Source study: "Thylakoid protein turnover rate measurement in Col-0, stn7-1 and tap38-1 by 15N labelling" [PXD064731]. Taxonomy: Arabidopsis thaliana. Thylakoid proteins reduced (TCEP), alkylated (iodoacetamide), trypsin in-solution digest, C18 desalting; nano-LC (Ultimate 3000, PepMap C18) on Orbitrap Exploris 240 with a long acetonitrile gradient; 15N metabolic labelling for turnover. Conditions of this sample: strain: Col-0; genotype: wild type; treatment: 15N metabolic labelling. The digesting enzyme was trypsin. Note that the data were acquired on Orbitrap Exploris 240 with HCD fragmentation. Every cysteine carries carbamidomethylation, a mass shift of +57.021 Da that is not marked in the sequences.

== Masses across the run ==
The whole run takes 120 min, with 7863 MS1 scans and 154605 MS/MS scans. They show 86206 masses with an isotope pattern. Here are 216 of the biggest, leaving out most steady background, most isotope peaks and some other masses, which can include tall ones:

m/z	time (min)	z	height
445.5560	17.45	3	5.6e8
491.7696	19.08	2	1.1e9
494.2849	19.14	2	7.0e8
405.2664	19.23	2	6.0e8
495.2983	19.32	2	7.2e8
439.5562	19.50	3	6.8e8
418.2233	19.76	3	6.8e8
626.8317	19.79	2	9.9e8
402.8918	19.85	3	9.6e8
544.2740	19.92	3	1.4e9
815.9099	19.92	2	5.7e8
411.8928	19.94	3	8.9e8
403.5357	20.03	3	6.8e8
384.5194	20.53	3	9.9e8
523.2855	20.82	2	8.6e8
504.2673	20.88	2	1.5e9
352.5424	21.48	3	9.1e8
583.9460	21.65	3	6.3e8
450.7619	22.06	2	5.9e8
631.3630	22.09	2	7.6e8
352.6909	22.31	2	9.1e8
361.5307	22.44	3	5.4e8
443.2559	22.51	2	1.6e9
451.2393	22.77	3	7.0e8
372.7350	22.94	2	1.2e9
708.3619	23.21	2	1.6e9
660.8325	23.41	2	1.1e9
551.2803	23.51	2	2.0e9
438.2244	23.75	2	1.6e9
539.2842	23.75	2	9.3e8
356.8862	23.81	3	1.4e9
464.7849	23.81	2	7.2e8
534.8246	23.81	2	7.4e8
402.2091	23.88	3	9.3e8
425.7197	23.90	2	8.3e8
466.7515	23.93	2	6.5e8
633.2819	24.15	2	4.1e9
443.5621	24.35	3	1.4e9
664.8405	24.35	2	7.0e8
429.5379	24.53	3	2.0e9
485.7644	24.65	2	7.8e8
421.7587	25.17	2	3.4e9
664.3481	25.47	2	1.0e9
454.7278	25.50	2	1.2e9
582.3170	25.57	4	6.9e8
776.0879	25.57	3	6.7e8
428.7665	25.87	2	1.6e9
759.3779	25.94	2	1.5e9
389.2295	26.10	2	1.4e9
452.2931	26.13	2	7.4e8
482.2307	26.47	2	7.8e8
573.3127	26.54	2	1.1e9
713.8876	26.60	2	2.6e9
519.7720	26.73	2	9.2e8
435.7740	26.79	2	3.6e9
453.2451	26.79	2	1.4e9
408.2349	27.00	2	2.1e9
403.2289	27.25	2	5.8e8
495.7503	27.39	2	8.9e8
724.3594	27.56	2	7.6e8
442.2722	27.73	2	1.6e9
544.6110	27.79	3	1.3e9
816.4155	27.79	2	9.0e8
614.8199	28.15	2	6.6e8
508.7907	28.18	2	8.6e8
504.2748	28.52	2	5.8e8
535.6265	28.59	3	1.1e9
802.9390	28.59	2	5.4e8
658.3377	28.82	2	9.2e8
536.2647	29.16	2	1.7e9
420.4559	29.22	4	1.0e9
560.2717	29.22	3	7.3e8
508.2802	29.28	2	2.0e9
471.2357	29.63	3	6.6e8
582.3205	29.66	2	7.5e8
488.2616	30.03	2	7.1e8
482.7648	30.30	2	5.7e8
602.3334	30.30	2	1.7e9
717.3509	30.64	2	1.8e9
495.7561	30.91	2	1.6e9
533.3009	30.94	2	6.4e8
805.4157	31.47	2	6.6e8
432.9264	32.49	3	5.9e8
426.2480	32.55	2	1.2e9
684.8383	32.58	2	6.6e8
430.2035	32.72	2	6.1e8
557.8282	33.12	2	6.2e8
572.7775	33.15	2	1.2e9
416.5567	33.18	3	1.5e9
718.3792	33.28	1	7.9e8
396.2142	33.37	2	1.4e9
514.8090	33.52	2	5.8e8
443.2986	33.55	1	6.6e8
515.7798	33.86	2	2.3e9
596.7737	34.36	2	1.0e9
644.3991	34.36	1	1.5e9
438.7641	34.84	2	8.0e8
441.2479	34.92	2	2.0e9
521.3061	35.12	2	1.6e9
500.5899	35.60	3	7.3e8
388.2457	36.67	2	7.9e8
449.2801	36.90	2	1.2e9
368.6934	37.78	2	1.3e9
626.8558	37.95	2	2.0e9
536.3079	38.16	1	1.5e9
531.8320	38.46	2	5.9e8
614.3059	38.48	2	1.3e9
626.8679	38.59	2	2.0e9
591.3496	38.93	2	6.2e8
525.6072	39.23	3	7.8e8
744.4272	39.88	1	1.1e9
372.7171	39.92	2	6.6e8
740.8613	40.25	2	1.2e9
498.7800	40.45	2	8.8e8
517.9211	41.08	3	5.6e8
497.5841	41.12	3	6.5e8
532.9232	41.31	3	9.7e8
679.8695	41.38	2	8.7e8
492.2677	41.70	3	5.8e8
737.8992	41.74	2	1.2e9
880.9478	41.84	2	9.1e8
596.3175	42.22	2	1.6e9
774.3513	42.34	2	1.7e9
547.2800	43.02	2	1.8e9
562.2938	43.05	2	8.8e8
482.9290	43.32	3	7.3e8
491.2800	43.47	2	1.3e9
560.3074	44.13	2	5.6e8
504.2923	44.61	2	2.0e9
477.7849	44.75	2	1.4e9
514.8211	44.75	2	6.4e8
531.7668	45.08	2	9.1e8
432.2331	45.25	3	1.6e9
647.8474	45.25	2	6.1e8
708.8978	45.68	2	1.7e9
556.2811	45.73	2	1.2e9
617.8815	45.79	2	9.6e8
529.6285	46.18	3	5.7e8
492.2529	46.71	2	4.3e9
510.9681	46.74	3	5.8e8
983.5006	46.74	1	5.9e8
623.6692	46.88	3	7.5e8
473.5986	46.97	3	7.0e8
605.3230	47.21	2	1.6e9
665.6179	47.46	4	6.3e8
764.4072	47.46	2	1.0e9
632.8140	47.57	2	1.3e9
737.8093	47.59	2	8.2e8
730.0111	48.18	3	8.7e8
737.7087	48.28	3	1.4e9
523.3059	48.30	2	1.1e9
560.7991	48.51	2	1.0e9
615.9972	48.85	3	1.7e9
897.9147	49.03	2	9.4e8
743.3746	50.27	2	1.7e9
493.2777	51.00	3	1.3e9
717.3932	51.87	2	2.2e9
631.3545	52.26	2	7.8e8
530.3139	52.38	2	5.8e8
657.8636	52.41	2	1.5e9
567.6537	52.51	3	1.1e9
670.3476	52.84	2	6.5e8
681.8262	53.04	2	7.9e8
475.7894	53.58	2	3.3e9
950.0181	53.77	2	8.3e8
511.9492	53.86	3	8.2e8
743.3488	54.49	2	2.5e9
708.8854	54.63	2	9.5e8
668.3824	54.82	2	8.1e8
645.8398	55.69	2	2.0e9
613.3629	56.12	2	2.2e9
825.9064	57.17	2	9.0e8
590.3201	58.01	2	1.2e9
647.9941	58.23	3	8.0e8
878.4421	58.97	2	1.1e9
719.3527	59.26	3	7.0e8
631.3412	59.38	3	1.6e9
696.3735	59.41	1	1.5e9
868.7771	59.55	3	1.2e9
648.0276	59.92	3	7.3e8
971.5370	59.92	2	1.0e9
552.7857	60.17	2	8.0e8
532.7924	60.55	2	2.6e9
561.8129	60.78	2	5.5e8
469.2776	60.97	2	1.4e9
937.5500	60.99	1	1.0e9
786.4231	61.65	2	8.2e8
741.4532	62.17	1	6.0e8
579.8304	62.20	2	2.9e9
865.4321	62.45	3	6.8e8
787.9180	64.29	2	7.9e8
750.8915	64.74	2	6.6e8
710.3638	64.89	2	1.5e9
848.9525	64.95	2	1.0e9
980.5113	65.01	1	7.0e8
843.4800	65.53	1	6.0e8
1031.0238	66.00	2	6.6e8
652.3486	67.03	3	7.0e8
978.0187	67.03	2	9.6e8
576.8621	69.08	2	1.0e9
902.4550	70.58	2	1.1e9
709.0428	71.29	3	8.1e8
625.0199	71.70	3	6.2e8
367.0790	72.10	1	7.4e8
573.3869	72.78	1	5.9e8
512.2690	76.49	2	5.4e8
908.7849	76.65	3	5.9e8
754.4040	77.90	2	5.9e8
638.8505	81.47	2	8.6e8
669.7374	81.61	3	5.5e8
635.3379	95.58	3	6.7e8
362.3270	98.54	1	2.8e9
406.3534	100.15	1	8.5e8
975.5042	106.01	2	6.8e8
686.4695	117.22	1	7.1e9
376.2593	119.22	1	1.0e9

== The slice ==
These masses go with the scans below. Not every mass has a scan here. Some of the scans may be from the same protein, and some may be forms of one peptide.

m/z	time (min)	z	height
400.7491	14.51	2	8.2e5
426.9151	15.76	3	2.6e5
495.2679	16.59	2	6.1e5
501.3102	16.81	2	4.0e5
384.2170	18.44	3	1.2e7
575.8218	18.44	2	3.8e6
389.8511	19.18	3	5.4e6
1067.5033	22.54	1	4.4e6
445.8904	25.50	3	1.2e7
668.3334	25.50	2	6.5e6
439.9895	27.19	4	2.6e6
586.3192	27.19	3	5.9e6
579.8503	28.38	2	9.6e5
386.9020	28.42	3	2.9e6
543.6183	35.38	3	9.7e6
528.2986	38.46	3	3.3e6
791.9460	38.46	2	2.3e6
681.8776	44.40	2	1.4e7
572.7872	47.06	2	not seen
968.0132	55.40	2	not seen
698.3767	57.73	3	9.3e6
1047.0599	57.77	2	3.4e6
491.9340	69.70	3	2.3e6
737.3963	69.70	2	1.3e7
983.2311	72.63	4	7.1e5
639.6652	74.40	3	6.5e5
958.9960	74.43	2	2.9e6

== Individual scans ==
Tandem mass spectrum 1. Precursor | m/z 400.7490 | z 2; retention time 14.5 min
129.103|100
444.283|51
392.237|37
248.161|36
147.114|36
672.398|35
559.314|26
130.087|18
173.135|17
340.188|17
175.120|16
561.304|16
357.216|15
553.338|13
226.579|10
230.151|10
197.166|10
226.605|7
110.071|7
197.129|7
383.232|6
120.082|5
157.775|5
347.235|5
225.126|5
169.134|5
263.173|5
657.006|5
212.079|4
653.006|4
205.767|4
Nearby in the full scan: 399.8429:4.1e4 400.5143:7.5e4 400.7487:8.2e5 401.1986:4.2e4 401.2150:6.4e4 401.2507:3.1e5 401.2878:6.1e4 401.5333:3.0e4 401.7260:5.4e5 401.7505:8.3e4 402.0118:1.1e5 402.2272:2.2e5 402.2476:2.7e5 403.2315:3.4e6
ID: KLDPVTK [very high, 99%]
Protein: Protein SUPPRESSOR OF QUENCHING 1, chloroplastic (SOQ1, Q8VZ10) (or a close relative)
Assigned peaks:
129.103: y1-H2O
444.283: y4
392.237: precursor-NH3^2
248.161: y2
147.114: y1
672.398: y6
559.314: y5
130.087: y1-NH3
340.188: b3-NH3
357.216: b3
553.338: b5
230.151: y2-H2O
197.129: internal PV
347.235: y3
169.134: internal PV-CO

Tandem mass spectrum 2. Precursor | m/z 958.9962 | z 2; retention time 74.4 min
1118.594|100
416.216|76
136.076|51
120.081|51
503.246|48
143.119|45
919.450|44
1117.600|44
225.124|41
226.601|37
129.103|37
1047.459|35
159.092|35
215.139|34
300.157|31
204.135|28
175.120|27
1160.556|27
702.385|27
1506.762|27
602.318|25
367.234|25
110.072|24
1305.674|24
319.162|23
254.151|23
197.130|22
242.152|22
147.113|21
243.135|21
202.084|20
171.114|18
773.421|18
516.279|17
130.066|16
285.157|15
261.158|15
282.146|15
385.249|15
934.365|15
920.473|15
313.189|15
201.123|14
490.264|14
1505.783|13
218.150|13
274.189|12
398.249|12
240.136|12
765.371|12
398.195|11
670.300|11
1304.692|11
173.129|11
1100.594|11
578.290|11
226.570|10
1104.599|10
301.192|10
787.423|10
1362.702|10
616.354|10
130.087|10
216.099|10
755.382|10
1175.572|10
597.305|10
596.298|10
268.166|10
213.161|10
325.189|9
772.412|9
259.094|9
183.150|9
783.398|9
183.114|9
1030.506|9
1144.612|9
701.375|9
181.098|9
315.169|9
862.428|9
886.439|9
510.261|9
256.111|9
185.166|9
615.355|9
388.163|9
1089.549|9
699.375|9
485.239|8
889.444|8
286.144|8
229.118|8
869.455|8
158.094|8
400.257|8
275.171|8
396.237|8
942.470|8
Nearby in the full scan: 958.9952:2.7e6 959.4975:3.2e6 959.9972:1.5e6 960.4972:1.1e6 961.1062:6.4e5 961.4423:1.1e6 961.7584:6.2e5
ID: ELGINSWPTFAVVSPN(deam)GK [very high, 99%]
Protein: Protein SUPPRESSOR OF QUENCHING 1, chloroplastic (SOQ1, Q8VZ10)
Assigned peaks:
416.216: y4
120.081: immonium F
503.246: y5
1117.600: y11
225.124: b2-H2O
129.103: y1-H2O
159.092: immonium W
215.139: a2
300.157: b3
204.135: y2
602.318: y6
319.162: y3
147.113: y1
243.135: b2
285.157: internal GIN
282.146: b3-H2O
130.087: y1-NH3
315.169: internal INS
510.261: b5-NH3
615.355: internal PTFAVV
388.163: internal NSW
485.239: y5-H2O

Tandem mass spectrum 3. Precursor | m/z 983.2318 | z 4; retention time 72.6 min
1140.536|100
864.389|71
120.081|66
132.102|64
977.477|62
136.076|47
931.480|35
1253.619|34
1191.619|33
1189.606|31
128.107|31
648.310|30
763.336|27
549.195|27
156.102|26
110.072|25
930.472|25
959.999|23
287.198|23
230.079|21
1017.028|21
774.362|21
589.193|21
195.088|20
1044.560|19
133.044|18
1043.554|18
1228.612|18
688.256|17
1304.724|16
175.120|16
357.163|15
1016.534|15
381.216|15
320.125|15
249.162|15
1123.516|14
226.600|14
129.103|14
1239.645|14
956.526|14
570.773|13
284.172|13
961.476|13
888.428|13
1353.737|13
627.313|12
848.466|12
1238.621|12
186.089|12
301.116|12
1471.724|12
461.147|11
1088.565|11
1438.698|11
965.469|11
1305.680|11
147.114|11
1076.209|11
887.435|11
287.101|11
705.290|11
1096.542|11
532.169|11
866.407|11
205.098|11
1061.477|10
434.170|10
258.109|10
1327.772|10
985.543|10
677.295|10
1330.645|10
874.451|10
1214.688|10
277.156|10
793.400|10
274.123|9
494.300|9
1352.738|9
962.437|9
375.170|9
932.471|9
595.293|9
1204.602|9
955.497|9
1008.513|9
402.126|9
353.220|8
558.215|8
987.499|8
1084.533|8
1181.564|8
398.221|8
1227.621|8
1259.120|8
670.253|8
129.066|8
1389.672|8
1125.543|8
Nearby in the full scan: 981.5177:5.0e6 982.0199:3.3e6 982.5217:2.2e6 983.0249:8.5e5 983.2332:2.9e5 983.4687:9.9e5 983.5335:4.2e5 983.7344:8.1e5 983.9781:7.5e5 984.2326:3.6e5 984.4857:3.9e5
ID: FGDNDGVGAEVLLQHPLGVLCANDGQIYLTDSYNHK [very high, 99%]
Protein: Protein SUPPRESSOR OF QUENCHING 1, chloroplastic (SOQ1, Q8VZ10)
Assigned peaks:
1140.536: y9
864.389: y7
120.081: immonium F
977.477: y8
136.076: immonium Y
1253.619: y10
648.310: y5
763.336: y6
549.195: b5
110.072: immonium H
959.999: b19^2
230.079: internal DN
1017.028: b20^2 iso1
589.193: b6-NH3
133.044: immonium C(cam)
688.256: b7-NH3
1016.534: b20^2
320.125: b3
249.162: internal IY-CO
1123.516: y9-NH3
129.103: y1-H2O
570.773: y9^2
284.172: y2
627.313: y10^2
186.089: internal AN
301.116: internal AND
461.147: internal CAND
1438.698: y12
147.114: y1
287.101: internal GDN
705.290: b7
1096.542: b21^2
532.169: b5-NH3
205.098: b2
1061.477: b11
434.170: b4
258.109: internal GAE
677.295: a7
1330.645: b26-NH3^2
277.156: internal IY
793.400: y21^3
274.123: internal LC
402.126: internal GDND
1084.533: y19^2
398.221: y3
129.066: internal GA

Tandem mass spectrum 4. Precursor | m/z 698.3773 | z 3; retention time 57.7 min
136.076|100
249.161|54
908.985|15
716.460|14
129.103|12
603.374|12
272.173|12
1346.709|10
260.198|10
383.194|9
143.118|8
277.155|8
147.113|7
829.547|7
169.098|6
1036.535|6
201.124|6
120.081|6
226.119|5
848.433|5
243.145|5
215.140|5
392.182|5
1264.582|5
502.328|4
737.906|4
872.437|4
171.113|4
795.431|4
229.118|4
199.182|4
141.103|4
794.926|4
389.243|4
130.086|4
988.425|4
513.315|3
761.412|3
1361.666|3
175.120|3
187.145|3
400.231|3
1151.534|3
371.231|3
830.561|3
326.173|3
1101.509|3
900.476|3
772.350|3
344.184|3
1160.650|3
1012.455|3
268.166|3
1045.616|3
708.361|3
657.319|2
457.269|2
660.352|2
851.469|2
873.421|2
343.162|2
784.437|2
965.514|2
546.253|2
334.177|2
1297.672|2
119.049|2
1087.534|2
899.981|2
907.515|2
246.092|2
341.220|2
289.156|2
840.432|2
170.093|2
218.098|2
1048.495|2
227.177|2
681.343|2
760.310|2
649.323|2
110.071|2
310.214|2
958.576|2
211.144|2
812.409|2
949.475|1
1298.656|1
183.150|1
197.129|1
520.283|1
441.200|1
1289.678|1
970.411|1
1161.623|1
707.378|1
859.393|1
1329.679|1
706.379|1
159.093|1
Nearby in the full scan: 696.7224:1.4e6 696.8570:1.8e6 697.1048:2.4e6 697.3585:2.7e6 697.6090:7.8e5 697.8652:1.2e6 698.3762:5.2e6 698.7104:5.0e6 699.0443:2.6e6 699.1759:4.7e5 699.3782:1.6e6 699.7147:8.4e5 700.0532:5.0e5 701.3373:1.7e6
ID: YIDLNKGEDSEILTLELK [very high, 99%]
Protein: Protein SUPPRESSOR OF QUENCHING 1, chloroplastic (SOQ1, Q8VZ10)
Assigned peaks:
136.076: immonium Y
249.161: a2
908.985: y16^2
716.460: y6
129.103: y1-H2O
603.374: y5
1346.709: y12
260.198: y2
277.155: b2
147.113: y1
829.547: y7
201.124: internal ID-CO
243.145: internal NK
215.140: internal LT
392.182: b3
1264.582: b11
502.328: y4
737.906: y13^2
795.431: y14^2 iso1
229.118: internal ID
199.182: internal IL-CO
794.926: y14^2
389.243: y3
130.086: y1-NH3
187.145: internal LT-CO
371.231: y3-H2O
326.173: internal TLE-H2O
900.476: y16-NH3^2
344.184: internal TLE
1160.650: y10
1045.616: y9
457.269: internal EILT
851.469: y15^2
343.162: internal DLN
965.514: y17^2
899.981: y16-H2O^2
1048.495: b9
227.177: internal IL
958.576: y8
197.129: internal LT-H2O
1289.678: y11
1329.679: y12-NH3

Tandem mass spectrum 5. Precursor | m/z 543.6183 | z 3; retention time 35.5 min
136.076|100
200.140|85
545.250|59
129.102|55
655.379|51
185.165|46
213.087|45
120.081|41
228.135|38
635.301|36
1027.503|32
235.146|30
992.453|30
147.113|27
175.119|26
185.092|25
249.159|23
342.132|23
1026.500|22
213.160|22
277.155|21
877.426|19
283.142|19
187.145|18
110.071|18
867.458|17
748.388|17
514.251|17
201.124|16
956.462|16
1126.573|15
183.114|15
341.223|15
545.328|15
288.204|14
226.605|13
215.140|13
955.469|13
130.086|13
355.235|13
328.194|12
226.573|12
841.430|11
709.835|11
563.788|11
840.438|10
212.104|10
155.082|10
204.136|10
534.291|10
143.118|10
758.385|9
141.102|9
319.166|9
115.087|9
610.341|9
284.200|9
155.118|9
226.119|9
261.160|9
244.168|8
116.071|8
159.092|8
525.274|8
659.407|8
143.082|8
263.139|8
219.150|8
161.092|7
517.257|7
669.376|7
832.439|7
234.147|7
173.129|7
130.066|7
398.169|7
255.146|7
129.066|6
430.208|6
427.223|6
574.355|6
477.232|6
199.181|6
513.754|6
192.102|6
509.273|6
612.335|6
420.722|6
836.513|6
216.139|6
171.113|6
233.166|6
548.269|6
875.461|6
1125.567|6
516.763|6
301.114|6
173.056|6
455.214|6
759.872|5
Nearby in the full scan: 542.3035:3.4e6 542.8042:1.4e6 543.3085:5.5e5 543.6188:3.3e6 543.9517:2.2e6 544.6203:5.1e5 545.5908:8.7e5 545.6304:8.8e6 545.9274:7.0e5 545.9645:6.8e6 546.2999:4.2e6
ID: NLLYVADTENHALR [very high, 99%]
Protein: Protein SUPPRESSOR OF QUENCHING 1, chloroplastic (SOQ1, Q8VZ10)
Assigned peaks:
136.076: immonium Y
200.140: a2
228.135: b2
175.119: y1
1026.500: y9
110.071: immonium H
341.223: b3
288.204: y2
955.469: y8
840.438: y7
610.341: y5
513.754: y9^2
420.722: y7^2
1125.567: y10

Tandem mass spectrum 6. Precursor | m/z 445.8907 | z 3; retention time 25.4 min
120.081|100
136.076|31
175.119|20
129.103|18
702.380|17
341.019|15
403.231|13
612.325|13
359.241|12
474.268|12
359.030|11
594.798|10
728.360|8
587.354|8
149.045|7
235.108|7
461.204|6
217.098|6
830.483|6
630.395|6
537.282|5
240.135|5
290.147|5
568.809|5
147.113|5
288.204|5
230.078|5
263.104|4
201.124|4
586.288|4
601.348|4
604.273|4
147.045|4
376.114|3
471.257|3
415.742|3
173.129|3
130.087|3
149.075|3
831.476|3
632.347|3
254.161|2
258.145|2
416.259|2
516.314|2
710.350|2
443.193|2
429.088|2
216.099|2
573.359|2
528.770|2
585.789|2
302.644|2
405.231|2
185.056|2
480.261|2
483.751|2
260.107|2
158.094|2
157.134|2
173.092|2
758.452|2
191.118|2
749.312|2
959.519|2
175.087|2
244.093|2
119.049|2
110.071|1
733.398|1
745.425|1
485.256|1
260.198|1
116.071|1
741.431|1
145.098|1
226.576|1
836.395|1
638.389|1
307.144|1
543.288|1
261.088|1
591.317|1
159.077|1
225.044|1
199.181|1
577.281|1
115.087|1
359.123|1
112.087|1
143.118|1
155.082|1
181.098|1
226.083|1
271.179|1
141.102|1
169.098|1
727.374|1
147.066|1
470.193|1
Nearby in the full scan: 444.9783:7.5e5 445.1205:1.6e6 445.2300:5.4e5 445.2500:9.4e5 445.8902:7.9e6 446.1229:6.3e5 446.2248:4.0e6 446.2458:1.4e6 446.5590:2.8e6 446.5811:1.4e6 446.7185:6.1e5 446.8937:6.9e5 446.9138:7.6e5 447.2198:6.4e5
ID: FDNEKDLDAIR [very high, 99%]
Protein: Protein SUPPRESSOR OF QUENCHING 1, chloroplastic (SOQ1, Q8VZ10)
Assigned peaks:
120.081: immonium F
175.119: y1
702.380: y6
359.241: y3
474.268: y4
594.798: y10^2
587.354: y5
235.108: a2
537.282: y9^2
240.135: internal EK-H2O
288.204: y2
230.078: internal DN
263.104: b2
586.288: y10-NH3^2
471.257: y8-H2O^2
415.742: y7^2
258.145: internal EK
216.099: internal NE-CO
528.770: y9-NH3^2
585.789: y10-H2O^2
480.261: y8^2
158.094: y1-NH3
749.312: b6
959.519: y8
244.093: internal NE
359.123: internal DNE
112.087: immonium R-NH3
226.083: internal NE-H2O
271.179: y2-NH3

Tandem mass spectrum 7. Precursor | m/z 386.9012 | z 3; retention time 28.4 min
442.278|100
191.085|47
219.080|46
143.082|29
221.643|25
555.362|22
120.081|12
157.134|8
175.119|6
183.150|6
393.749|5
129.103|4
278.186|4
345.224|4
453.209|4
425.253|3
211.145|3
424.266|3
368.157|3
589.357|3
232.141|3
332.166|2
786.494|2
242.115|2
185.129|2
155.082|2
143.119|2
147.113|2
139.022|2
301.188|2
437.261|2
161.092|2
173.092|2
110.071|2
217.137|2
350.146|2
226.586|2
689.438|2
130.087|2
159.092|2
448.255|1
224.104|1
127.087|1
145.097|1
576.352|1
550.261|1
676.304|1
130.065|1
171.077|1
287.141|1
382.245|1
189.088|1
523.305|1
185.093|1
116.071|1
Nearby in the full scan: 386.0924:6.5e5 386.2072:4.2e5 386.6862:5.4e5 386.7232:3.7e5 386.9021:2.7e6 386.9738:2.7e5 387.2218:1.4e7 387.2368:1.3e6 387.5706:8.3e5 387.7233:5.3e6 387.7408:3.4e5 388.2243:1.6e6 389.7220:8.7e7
ID: LATSPLKFPGK [high, 90%]
Protein: Protein SUPPRESSOR OF QUENCHING 1, chloroplastic (SOQ1, Q8VZ10)
Assigned peaks:
120.081: immonium F
157.134: a2
393.749: y7^2
129.103: y1-H2O
345.224: y6^2
786.494: y7
185.129: b2
147.113: y1
301.188: y3
437.261: y8^2
689.438: y6
130.087: y1-NH3
448.255: y4
576.352: y5
523.305: y10^2

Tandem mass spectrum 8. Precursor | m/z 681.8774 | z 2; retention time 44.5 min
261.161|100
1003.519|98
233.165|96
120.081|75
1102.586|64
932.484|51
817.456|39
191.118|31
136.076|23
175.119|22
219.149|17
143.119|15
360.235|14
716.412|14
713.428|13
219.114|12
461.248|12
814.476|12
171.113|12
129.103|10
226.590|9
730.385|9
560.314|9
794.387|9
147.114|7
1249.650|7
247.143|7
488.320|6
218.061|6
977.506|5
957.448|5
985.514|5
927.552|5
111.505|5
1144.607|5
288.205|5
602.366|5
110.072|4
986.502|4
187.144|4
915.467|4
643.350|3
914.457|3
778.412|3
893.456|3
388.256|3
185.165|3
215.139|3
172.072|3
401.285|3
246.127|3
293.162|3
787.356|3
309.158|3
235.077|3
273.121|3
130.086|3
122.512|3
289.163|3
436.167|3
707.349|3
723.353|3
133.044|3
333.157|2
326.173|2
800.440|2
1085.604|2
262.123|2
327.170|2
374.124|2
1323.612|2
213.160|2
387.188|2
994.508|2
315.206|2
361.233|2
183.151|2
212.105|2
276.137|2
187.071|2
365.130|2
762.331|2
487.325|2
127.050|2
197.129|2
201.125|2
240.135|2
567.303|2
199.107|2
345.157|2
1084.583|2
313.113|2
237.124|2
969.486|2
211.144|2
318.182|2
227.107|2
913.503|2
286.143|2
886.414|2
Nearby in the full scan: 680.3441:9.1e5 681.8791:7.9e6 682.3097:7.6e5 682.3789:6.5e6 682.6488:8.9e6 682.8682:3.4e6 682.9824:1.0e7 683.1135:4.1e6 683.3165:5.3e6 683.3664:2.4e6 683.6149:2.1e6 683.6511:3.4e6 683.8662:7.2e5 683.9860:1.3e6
ID: LFVADTNNSLIR [very high, 99%]
Protein: Protein SUPPRESSOR OF QUENCHING 1, chloroplastic (SOQ1, Q8VZ10)
Assigned peaks:
261.161: b2
1003.519: y9
233.165: a2
120.081: immonium F
1102.586: y10
932.484: y8
817.456: y7
175.119: y1
219.149: internal FV-CO
143.119: internal VA-CO
360.235: b3
716.412: y6
171.113: internal VA
1249.650: y11
247.143: internal FV
488.320: y4
985.514: y9-H2O
288.205: y2
602.366: y5
986.502: y9-NH3
915.467: y8-NH3
401.285: y3
800.440: y7-NH3
387.188: internal VADT
187.071: internal AD
201.125: internal SL
1084.583: y10-H2O
318.182: internal FVA
286.143: internal VAD

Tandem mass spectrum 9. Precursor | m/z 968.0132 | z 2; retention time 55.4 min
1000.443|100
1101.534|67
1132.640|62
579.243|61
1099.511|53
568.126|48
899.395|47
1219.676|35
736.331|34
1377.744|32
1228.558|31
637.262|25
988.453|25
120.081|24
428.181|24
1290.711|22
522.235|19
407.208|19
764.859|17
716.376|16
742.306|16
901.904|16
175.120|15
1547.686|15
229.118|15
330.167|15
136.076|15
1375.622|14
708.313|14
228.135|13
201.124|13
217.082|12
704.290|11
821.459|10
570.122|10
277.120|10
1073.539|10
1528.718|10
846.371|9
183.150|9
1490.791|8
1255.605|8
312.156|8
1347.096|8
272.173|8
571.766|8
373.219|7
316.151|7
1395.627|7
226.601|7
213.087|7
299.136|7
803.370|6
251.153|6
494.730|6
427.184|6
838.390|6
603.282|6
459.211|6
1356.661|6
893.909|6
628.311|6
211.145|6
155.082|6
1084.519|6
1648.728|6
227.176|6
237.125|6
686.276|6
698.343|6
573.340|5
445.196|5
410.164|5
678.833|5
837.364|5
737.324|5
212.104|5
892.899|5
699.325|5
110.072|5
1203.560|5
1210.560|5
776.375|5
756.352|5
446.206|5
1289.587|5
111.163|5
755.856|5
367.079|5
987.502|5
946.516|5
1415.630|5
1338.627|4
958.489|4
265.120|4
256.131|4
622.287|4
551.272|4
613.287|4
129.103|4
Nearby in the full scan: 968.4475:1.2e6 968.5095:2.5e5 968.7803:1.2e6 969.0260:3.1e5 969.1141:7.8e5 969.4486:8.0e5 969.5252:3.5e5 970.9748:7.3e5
ID: VESELSASPTITFTVTPR [very high, 99%]
Protein: Protein SUPPRESSOR OF QUENCHING 1, chloroplastic (SOQ1, Q8VZ10)
Assigned peaks:
1132.640: y10
1219.676: y11
1377.744: y13
120.081: immonium F
1290.711: y12
175.120: y1
229.118: b2
330.167: internal SEL
201.124: a2
821.459: y7
312.156: internal SEL-H2O
272.173: y2
373.219: y3
316.151: b3
803.370: b8
427.184: b4-H2O
459.211: internal ESEL
698.343: b7-H2O
573.340: y5
445.196: b4
256.131: internal ASP
Likely also present: LPDSFRPSSNPGTGDFEVTYVDDTMR [z=3] - b2 211.145, y3 407.208, y4 522.235, y5 637.262, b6 716.376, y6 736.331, y7 899.395, y8 1000.443, y9 1099.511, b10 1101.534, y10 1228.558, b12 1255.605, b13 1356.661, y11 1375.622, b15 1528.718, y14 1648.728

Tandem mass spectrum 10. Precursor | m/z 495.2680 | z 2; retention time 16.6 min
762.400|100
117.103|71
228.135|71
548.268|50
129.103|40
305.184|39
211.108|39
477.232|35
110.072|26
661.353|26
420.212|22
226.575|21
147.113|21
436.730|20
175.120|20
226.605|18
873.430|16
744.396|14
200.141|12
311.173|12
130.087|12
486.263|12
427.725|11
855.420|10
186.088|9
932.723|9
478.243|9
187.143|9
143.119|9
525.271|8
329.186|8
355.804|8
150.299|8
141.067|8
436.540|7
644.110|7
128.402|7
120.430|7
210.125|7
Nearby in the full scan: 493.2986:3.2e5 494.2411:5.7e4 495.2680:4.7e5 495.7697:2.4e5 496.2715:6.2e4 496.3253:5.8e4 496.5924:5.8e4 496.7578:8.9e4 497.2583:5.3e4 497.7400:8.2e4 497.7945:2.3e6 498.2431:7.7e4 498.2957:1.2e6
ID: VQTLAGN(deam)GTK [very high, 99%]
Protein: Protein SUPPRESSOR OF QUENCHING 1, chloroplastic (SOQ1, Q8VZ10)
Assigned peaks:
762.400: y8
228.135: b2
548.268: y6
129.103: y1-H2O
305.184: y3
211.108: b2-NH3
477.232: y5
661.353: y7
420.212: y4
147.113: y1
436.730: y9-H2O^2
873.430: y9-NH3
744.396: y8-H2O
200.141: a2
311.173: b3-H2O
130.087: y1-NH3
486.263: precursor-H2O^2
329.186: b3
210.125: b2-H2O

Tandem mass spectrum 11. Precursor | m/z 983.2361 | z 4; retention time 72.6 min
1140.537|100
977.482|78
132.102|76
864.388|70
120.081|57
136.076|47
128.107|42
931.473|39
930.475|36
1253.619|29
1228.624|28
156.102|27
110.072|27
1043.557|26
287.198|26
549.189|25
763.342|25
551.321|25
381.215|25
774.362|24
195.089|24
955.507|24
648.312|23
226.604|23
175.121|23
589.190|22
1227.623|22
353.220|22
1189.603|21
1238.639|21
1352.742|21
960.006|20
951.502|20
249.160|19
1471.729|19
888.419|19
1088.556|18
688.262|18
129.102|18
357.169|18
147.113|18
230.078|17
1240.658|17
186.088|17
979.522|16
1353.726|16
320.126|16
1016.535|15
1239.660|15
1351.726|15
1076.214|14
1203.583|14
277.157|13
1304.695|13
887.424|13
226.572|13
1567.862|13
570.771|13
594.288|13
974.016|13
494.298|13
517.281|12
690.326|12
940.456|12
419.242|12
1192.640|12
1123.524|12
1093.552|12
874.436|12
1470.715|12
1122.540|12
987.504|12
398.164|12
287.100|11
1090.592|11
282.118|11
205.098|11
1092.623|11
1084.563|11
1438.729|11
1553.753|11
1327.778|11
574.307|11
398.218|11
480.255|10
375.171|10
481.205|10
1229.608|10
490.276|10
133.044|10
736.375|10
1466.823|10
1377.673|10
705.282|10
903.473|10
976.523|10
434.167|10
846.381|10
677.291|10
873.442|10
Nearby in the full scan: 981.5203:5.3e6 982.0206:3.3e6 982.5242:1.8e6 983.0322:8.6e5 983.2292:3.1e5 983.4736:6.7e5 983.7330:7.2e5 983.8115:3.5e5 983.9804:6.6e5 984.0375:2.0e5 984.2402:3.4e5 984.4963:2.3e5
The same precursor as scan 3 and at about the same time. Shared peaks include that scan's y3, y5, y6, y7, y8, y9, y9^2 and y10.
ID: FGDNDGVGAEVLLQHPLGVLCANDGQIYLTDSYNHK [high, 90%]
Protein: Protein SUPPRESSOR OF QUENCHING 1, chloroplastic (SOQ1, Q8VZ10)
Assigned peaks:
1140.537: y9
977.482: y8
864.388: y7
120.081: immonium F
136.076: immonium Y
1253.619: y10
110.072: immonium H
549.189: b5
763.342: y6
648.312: y5
589.190: b6-NH3
688.262: b7-NH3
129.102: y1-H2O
147.113: y1
320.126: b3
1016.535: b20^2
570.771: y9^2
1123.524: y9-NH3
1122.540: y9-H2O
287.100: internal GDN
205.098: b2
398.218: y3
133.044: immonium C(cam)
705.282: b7
434.167: b4
846.381: y7-H2O
677.291: a7
873.442: b17-NH3^2

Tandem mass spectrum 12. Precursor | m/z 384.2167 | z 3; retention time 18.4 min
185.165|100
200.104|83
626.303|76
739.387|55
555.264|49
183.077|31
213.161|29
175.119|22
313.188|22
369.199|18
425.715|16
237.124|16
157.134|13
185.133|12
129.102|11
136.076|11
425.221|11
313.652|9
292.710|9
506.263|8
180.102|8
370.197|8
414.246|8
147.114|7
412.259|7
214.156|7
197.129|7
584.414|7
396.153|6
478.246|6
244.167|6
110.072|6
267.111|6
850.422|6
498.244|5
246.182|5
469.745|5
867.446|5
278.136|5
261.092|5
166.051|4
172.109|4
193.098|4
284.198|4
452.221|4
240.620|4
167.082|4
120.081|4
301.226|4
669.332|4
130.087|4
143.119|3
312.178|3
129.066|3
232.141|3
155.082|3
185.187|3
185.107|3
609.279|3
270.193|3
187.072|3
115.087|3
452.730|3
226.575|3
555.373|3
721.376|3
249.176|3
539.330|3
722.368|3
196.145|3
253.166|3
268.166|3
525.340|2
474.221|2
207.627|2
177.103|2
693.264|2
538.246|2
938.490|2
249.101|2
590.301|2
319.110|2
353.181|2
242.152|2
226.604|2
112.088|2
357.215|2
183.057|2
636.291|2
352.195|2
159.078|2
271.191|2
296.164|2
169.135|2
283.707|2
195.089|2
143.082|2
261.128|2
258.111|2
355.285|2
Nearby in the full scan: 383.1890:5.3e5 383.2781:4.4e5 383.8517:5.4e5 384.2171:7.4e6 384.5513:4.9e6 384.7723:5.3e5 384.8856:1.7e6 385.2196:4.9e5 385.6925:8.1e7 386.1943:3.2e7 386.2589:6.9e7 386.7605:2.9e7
ID: VIAQIAGEGHR [very high, 99%]
Protein: Protein SUPPRESSOR OF QUENCHING 1, chloroplastic (SOQ1, Q8VZ10)
Assigned peaks:
185.165: a2
200.104: internal AQ
626.303: y6
739.387: y7
555.264: y5
213.161: b2
175.119: y1
313.188: internal IAQ
369.199: y3
425.715: y8-NH3^2
425.221: y8-H2O^2
313.652: y6^2
370.197: y7^2
412.259: b4
214.156: internal QI-CO
110.072: immonium H
850.422: y8-NH3
498.244: y4
469.745: y9^2
867.446: y8
278.136: y5^2
172.109: internal AQ-CO
284.198: b3
240.620: y4-H2O^2
312.178: y2
129.066: internal AG
609.279: y6-NH3
187.072: internal GE
721.376: y7-H2O
525.340: b5
938.490: y9
242.152: internal QI
112.088: immonium R-NH3
159.078: internal GE-CO
195.089: internal GH
258.111: internal AGE

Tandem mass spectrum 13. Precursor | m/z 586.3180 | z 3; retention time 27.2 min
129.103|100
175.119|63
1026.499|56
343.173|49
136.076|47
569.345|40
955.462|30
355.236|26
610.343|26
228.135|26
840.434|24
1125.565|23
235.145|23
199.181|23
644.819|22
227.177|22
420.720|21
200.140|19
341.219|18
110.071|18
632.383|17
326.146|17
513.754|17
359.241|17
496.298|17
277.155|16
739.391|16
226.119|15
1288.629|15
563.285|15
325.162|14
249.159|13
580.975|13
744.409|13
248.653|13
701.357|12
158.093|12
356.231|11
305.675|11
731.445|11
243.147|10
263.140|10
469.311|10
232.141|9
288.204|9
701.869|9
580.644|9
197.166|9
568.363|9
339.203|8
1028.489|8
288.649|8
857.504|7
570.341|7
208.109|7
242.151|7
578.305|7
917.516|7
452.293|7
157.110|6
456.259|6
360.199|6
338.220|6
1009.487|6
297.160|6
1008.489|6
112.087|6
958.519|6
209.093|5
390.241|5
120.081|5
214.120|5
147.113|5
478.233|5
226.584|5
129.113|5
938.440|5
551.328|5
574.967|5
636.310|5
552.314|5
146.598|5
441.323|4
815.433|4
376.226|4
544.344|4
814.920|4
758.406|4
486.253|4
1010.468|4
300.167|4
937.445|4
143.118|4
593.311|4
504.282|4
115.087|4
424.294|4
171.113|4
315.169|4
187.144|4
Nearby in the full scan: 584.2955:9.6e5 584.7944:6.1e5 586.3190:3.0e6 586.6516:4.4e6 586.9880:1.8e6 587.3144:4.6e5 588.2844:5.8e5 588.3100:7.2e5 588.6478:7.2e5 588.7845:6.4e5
Against scan 5, the neutral mass is about 128.10 Da heavier. The peaks in common include that scan's y2, y5, y7, y7^2, y8, y9, y9^2 and y10. Moved by the same mass: that scan's b2 to 356.231 (b3 here), b3 to 469.311 (b4 here).
ID: KNLLYVADTENHALR [very high, 99%]
Protein: Protein SUPPRESSOR OF QUENCHING 1, chloroplastic (SOQ1, Q8VZ10)
Assigned peaks:
175.119: y1
1026.499: y9
136.076: immonium Y
955.462: y8
610.343: y5
228.135: internal NL
840.434: y7
1125.565: y10
235.145: internal YV-CO
199.181: internal LL-CO
644.819: y11^2
227.177: internal LL
420.720: y7^2
200.140: internal NL-CO
341.219: internal NLL
110.071: immonium H
632.383: b5
513.754: y9^2
359.241: y3
496.298: y4
277.155: internal LY
739.391: y6
226.119: b2-NH3
1288.629: y11
563.285: y10^2
249.159: internal LY-CO
580.975: precursor-NH3^3 iso1
248.653: y4^2
701.357: y12^2
158.093: y1-NH3
356.231: b3
305.675: y5^2
731.445: b6
243.147: b2
263.140: internal YV
469.311: b4
288.204: y2
580.644: precursor-NH3^3
339.203: b3-NH3
917.516: b8
452.293: b4-NH3
157.110: y1-H2O
338.220: b3-H2O
1009.487: y9-H2O iso1
297.160: y5-NH3^2
1008.489: y9-H2O
112.087: immonium R-NH3
390.241: internal LLY
478.233: y8^2
129.113: immonium R
938.440: y8-NH3
636.310: y11-NH3^2
376.226: internal LYV
814.920: y14^2
937.445: y8-H2O
143.118: internal VA-CO
593.311: y5-NH3
504.282: internal NLLY
171.113: internal VA

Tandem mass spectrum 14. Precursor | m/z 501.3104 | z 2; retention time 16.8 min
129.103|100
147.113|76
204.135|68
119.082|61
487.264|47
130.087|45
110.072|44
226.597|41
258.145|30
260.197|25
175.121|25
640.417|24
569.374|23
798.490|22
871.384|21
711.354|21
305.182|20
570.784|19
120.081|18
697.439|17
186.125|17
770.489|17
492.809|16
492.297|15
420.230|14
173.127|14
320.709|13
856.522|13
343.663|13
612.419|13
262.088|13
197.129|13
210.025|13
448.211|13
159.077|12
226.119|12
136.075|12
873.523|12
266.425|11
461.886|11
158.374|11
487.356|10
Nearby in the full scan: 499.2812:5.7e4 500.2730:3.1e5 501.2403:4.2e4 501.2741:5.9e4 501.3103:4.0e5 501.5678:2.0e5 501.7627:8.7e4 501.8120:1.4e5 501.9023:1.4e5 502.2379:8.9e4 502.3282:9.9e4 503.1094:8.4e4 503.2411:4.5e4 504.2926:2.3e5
ID: RVVTLAGTGK [high, 85%]; else something else [very low, 15%]
Protein: Protein SUPPRESSOR OF QUENCHING 1, chloroplastic (SOQ1, Q8VZ10)
Assigned peaks:
129.103: y1-H2O
147.113: y1
204.135: y2
130.087: y1-NH3
640.417: b6
569.374: b5
798.490: b8
305.182: y3
697.439: b7
186.125: y2-H2O
770.489: a8
492.297: precursor-H2O^2
320.709: b6^2
612.419: a6

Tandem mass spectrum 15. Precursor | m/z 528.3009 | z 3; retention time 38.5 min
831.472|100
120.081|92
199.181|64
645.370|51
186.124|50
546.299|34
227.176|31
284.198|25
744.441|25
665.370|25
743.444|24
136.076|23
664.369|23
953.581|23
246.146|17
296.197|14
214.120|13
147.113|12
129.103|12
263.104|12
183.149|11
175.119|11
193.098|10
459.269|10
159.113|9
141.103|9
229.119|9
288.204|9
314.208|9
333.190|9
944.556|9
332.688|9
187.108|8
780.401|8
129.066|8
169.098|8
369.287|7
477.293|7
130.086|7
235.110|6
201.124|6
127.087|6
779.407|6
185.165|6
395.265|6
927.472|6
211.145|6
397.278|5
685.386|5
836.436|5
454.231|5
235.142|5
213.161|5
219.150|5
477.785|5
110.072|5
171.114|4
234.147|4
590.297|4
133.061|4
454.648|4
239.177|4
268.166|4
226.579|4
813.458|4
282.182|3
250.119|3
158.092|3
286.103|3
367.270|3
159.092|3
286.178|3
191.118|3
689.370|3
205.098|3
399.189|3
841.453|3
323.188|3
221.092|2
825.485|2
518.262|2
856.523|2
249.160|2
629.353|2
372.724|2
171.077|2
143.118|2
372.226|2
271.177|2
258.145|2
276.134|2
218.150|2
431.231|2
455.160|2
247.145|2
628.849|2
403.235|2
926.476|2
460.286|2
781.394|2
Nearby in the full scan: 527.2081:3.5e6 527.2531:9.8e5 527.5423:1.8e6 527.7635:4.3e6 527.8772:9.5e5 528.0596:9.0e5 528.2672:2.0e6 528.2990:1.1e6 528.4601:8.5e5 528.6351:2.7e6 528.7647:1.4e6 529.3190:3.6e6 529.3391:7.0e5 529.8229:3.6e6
ID: NVLDSTPLPTRLEK [high, 90%]
Protein: Protein SUPPRESSOR OF QUENCHING 1, chloroplastic (SOQ1, Q8VZ10)
Assigned peaks:
645.370: b12-H2O^2
186.124: a2
743.444: y6
953.581: y8
214.120: b2
147.113: y1
129.103: y1-H2O
477.293: y8^2
130.086: y1-NH3
685.386: y12^2
856.523: y7
629.353: y11^2 iso1
372.226: y6^2
258.145: y2-H2O
628.849: y11^2

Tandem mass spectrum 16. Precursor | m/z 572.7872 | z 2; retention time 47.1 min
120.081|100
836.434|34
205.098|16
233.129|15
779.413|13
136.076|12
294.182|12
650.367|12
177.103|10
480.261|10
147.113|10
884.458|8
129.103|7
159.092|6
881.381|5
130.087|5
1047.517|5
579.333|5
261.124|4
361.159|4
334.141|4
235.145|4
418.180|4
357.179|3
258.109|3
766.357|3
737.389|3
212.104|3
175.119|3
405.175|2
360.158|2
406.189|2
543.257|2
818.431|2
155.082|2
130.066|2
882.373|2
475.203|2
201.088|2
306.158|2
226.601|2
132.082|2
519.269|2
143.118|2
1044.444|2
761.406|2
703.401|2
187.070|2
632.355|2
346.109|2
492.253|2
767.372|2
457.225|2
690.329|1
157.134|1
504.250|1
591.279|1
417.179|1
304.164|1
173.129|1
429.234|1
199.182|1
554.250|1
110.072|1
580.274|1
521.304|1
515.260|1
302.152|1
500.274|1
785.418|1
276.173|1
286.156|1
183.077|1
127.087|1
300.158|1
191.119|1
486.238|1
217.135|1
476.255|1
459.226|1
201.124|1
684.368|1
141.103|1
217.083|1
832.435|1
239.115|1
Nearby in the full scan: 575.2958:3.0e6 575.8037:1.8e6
ID: PYFSENLFK [very high, 99%]
Protein: Protein SUPPRESSOR OF QUENCHING 1, chloroplastic (SOQ1, Q8VZ10)
Assigned peaks:
120.081: immonium F
233.129: a2
136.076: immonium Y
294.182: y2
147.113: y1
884.458: y7
129.103: y1-H2O
130.087: y1-NH3
1047.517: y8
261.124: b2
357.179: internal ENL
737.389: y6
504.250: internal ENLF
521.304: y4
515.260: y8-H2O^2
276.173: y2-H2O
217.083: internal SE

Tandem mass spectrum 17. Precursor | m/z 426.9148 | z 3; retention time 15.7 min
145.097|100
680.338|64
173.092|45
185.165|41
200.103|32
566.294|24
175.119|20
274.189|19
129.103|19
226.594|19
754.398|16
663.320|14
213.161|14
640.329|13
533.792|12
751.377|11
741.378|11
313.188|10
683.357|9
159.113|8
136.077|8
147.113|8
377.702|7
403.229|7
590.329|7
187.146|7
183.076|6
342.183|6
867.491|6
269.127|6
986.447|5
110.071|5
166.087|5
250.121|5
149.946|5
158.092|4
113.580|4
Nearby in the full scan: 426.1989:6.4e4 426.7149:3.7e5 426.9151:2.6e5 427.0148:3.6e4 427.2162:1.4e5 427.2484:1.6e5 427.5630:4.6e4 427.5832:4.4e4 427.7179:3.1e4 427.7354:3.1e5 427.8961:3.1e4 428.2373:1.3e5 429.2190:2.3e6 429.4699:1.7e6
Compared with scan 12, this peptide measures about 128.09 Da heavier. Shared peaks include that scan's b2. Shifted by that mass, divided by the ion's charge: scan 12's y5 to 683.357 (y6 here), y5^2 to 342.183 (y6^2 here), y6 to 754.398 (y7 here), y6^2 to 377.702 (y7^2 here), y7 to 867.491 (y8 here).
ID: VIAQIAGEGHRK [very high, 99%]
Protein: Protein SUPPRESSOR OF QUENCHING 1, chloroplastic (SOQ1, Q8VZ10)
Assigned peaks:
185.165: a2
129.103: y1-H2O
754.398: y7
213.161: b2
533.792: y10^2
313.188: internal IAQ
683.357: y6
147.113: y1
377.702: y7^2
590.329: y11^2
342.183: y6^2
867.491: y8
110.071: immonium H

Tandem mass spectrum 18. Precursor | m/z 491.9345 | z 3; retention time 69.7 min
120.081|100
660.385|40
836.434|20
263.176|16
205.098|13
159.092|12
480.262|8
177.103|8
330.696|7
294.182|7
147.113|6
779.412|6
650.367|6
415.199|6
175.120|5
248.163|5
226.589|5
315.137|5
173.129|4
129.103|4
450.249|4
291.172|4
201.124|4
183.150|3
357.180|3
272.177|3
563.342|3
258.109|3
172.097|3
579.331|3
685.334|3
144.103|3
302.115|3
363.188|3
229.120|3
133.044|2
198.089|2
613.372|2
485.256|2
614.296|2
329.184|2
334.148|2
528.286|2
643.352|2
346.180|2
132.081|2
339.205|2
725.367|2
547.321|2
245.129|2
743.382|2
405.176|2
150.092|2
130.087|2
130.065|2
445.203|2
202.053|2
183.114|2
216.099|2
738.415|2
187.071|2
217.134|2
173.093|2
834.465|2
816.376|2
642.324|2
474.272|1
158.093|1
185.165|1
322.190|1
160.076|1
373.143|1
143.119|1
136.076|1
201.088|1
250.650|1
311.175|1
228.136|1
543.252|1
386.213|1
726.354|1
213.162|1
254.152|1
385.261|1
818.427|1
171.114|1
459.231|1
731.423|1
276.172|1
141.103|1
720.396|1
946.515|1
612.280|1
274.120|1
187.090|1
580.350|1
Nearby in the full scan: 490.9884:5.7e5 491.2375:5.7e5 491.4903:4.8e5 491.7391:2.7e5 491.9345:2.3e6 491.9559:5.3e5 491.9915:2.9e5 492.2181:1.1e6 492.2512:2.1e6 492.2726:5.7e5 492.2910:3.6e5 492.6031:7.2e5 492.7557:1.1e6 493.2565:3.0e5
ID: LDWLNTAPLQFR [very high, 99%]
Protein: Protein SUPPRESSOR OF QUENCHING 1, chloroplastic (SOQ1, Q8VZ10)
Assigned peaks:
120.081: immonium F
660.385: y5
159.092: immonium W
330.696: y5^2
415.199: b3
175.120: y1
450.249: y3
201.124: a2
302.115: internal DW
229.120: b2
198.089: internal NT-H2O
329.184: internal LNT
528.286: b4
643.352: y5-NH3
339.205: internal PLQ
725.367: b6-H2O
743.382: b6
216.099: internal NT
173.093: internal TA
642.324: b5
158.093: y1-NH3
322.190: y2
311.175: internal LNT-H2O
228.136: internal LN
726.354: b6-NH3
731.423: y6
946.515: y8
274.120: internal DW-CO
Likely also present: FGEAVWFK [z=2] - y1 147.113, b2 205.098, y2 294.182, b4 405.176, y3 480.262, y4 579.331, y5 650.367, y6 779.412, y7 836.434

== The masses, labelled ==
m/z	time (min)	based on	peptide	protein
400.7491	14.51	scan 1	KLDPVTK	SOQ1 (or a close relative)
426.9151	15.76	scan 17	VIAQIAGEGHRK	SOQ1
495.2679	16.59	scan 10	VQTLAGN(deam)GTK	SOQ1
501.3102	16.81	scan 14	RVVTLAGTGK	SOQ1
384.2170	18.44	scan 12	VIAQIAGEGHR	SOQ1
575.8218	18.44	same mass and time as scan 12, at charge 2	VIAQIAGEGHR	SOQ1
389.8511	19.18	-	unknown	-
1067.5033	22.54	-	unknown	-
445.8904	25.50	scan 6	FDNEKDLDAIR	SOQ1
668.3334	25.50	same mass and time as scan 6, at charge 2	FDNEKDLDAIR	SOQ1
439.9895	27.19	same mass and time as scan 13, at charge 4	KNLLYVADTENHALR	SOQ1
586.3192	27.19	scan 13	KNLLYVADTENHALR	SOQ1
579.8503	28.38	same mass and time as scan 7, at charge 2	LATSPLKFPGK	SOQ1
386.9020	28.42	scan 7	LATSPLKFPGK	SOQ1
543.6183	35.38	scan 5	NLLYVADTENHALR	SOQ1
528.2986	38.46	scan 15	NVLDSTPLPTRLEK	SOQ1
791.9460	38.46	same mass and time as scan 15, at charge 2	NVLDSTPLPTRLEK	SOQ1
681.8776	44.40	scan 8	LFVADTNNSLIR	SOQ1
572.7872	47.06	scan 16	PYFSENLFK	SOQ1
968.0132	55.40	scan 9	VESELSASPTITFTVTPR	SOQ1
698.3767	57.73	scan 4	YIDLNKGEDSEILTLELK	SOQ1
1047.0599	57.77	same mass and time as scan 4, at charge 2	YIDLNKGEDSEILTLELK	SOQ1
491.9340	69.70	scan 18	LDWLNTAPLQFR	SOQ1
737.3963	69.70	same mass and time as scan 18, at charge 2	LDWLNTAPLQFR	SOQ1
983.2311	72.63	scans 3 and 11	FGDNDGVGAEVLLQHPLGVLCANDGQIYLTDSYNHK	SOQ1
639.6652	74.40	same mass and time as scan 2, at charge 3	ELGINSWPTFAVVSPN(deam)GK	SOQ1
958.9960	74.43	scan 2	ELGINSWPTFAVVSPN(deam)GK	SOQ1

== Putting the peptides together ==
- Scans 1, 2, 3, 4, 5, 6, 7, 8, 9, 10, 11, 12, 13, 14, 15, 16, 17 and 18: 17 peptides of Protein SUPPRESSOR OF QUENCHING 1, chloroplastic (SOQ1, Q8VZ10). These scans cover residues 403-414, 463-473, 496-525, 542-555, 561-571, 634-648, 657-666, 781-825, 828-844, 871-900 and 1025-1042 of its 1055 residues. 1 of the peptides could also come from a close relative.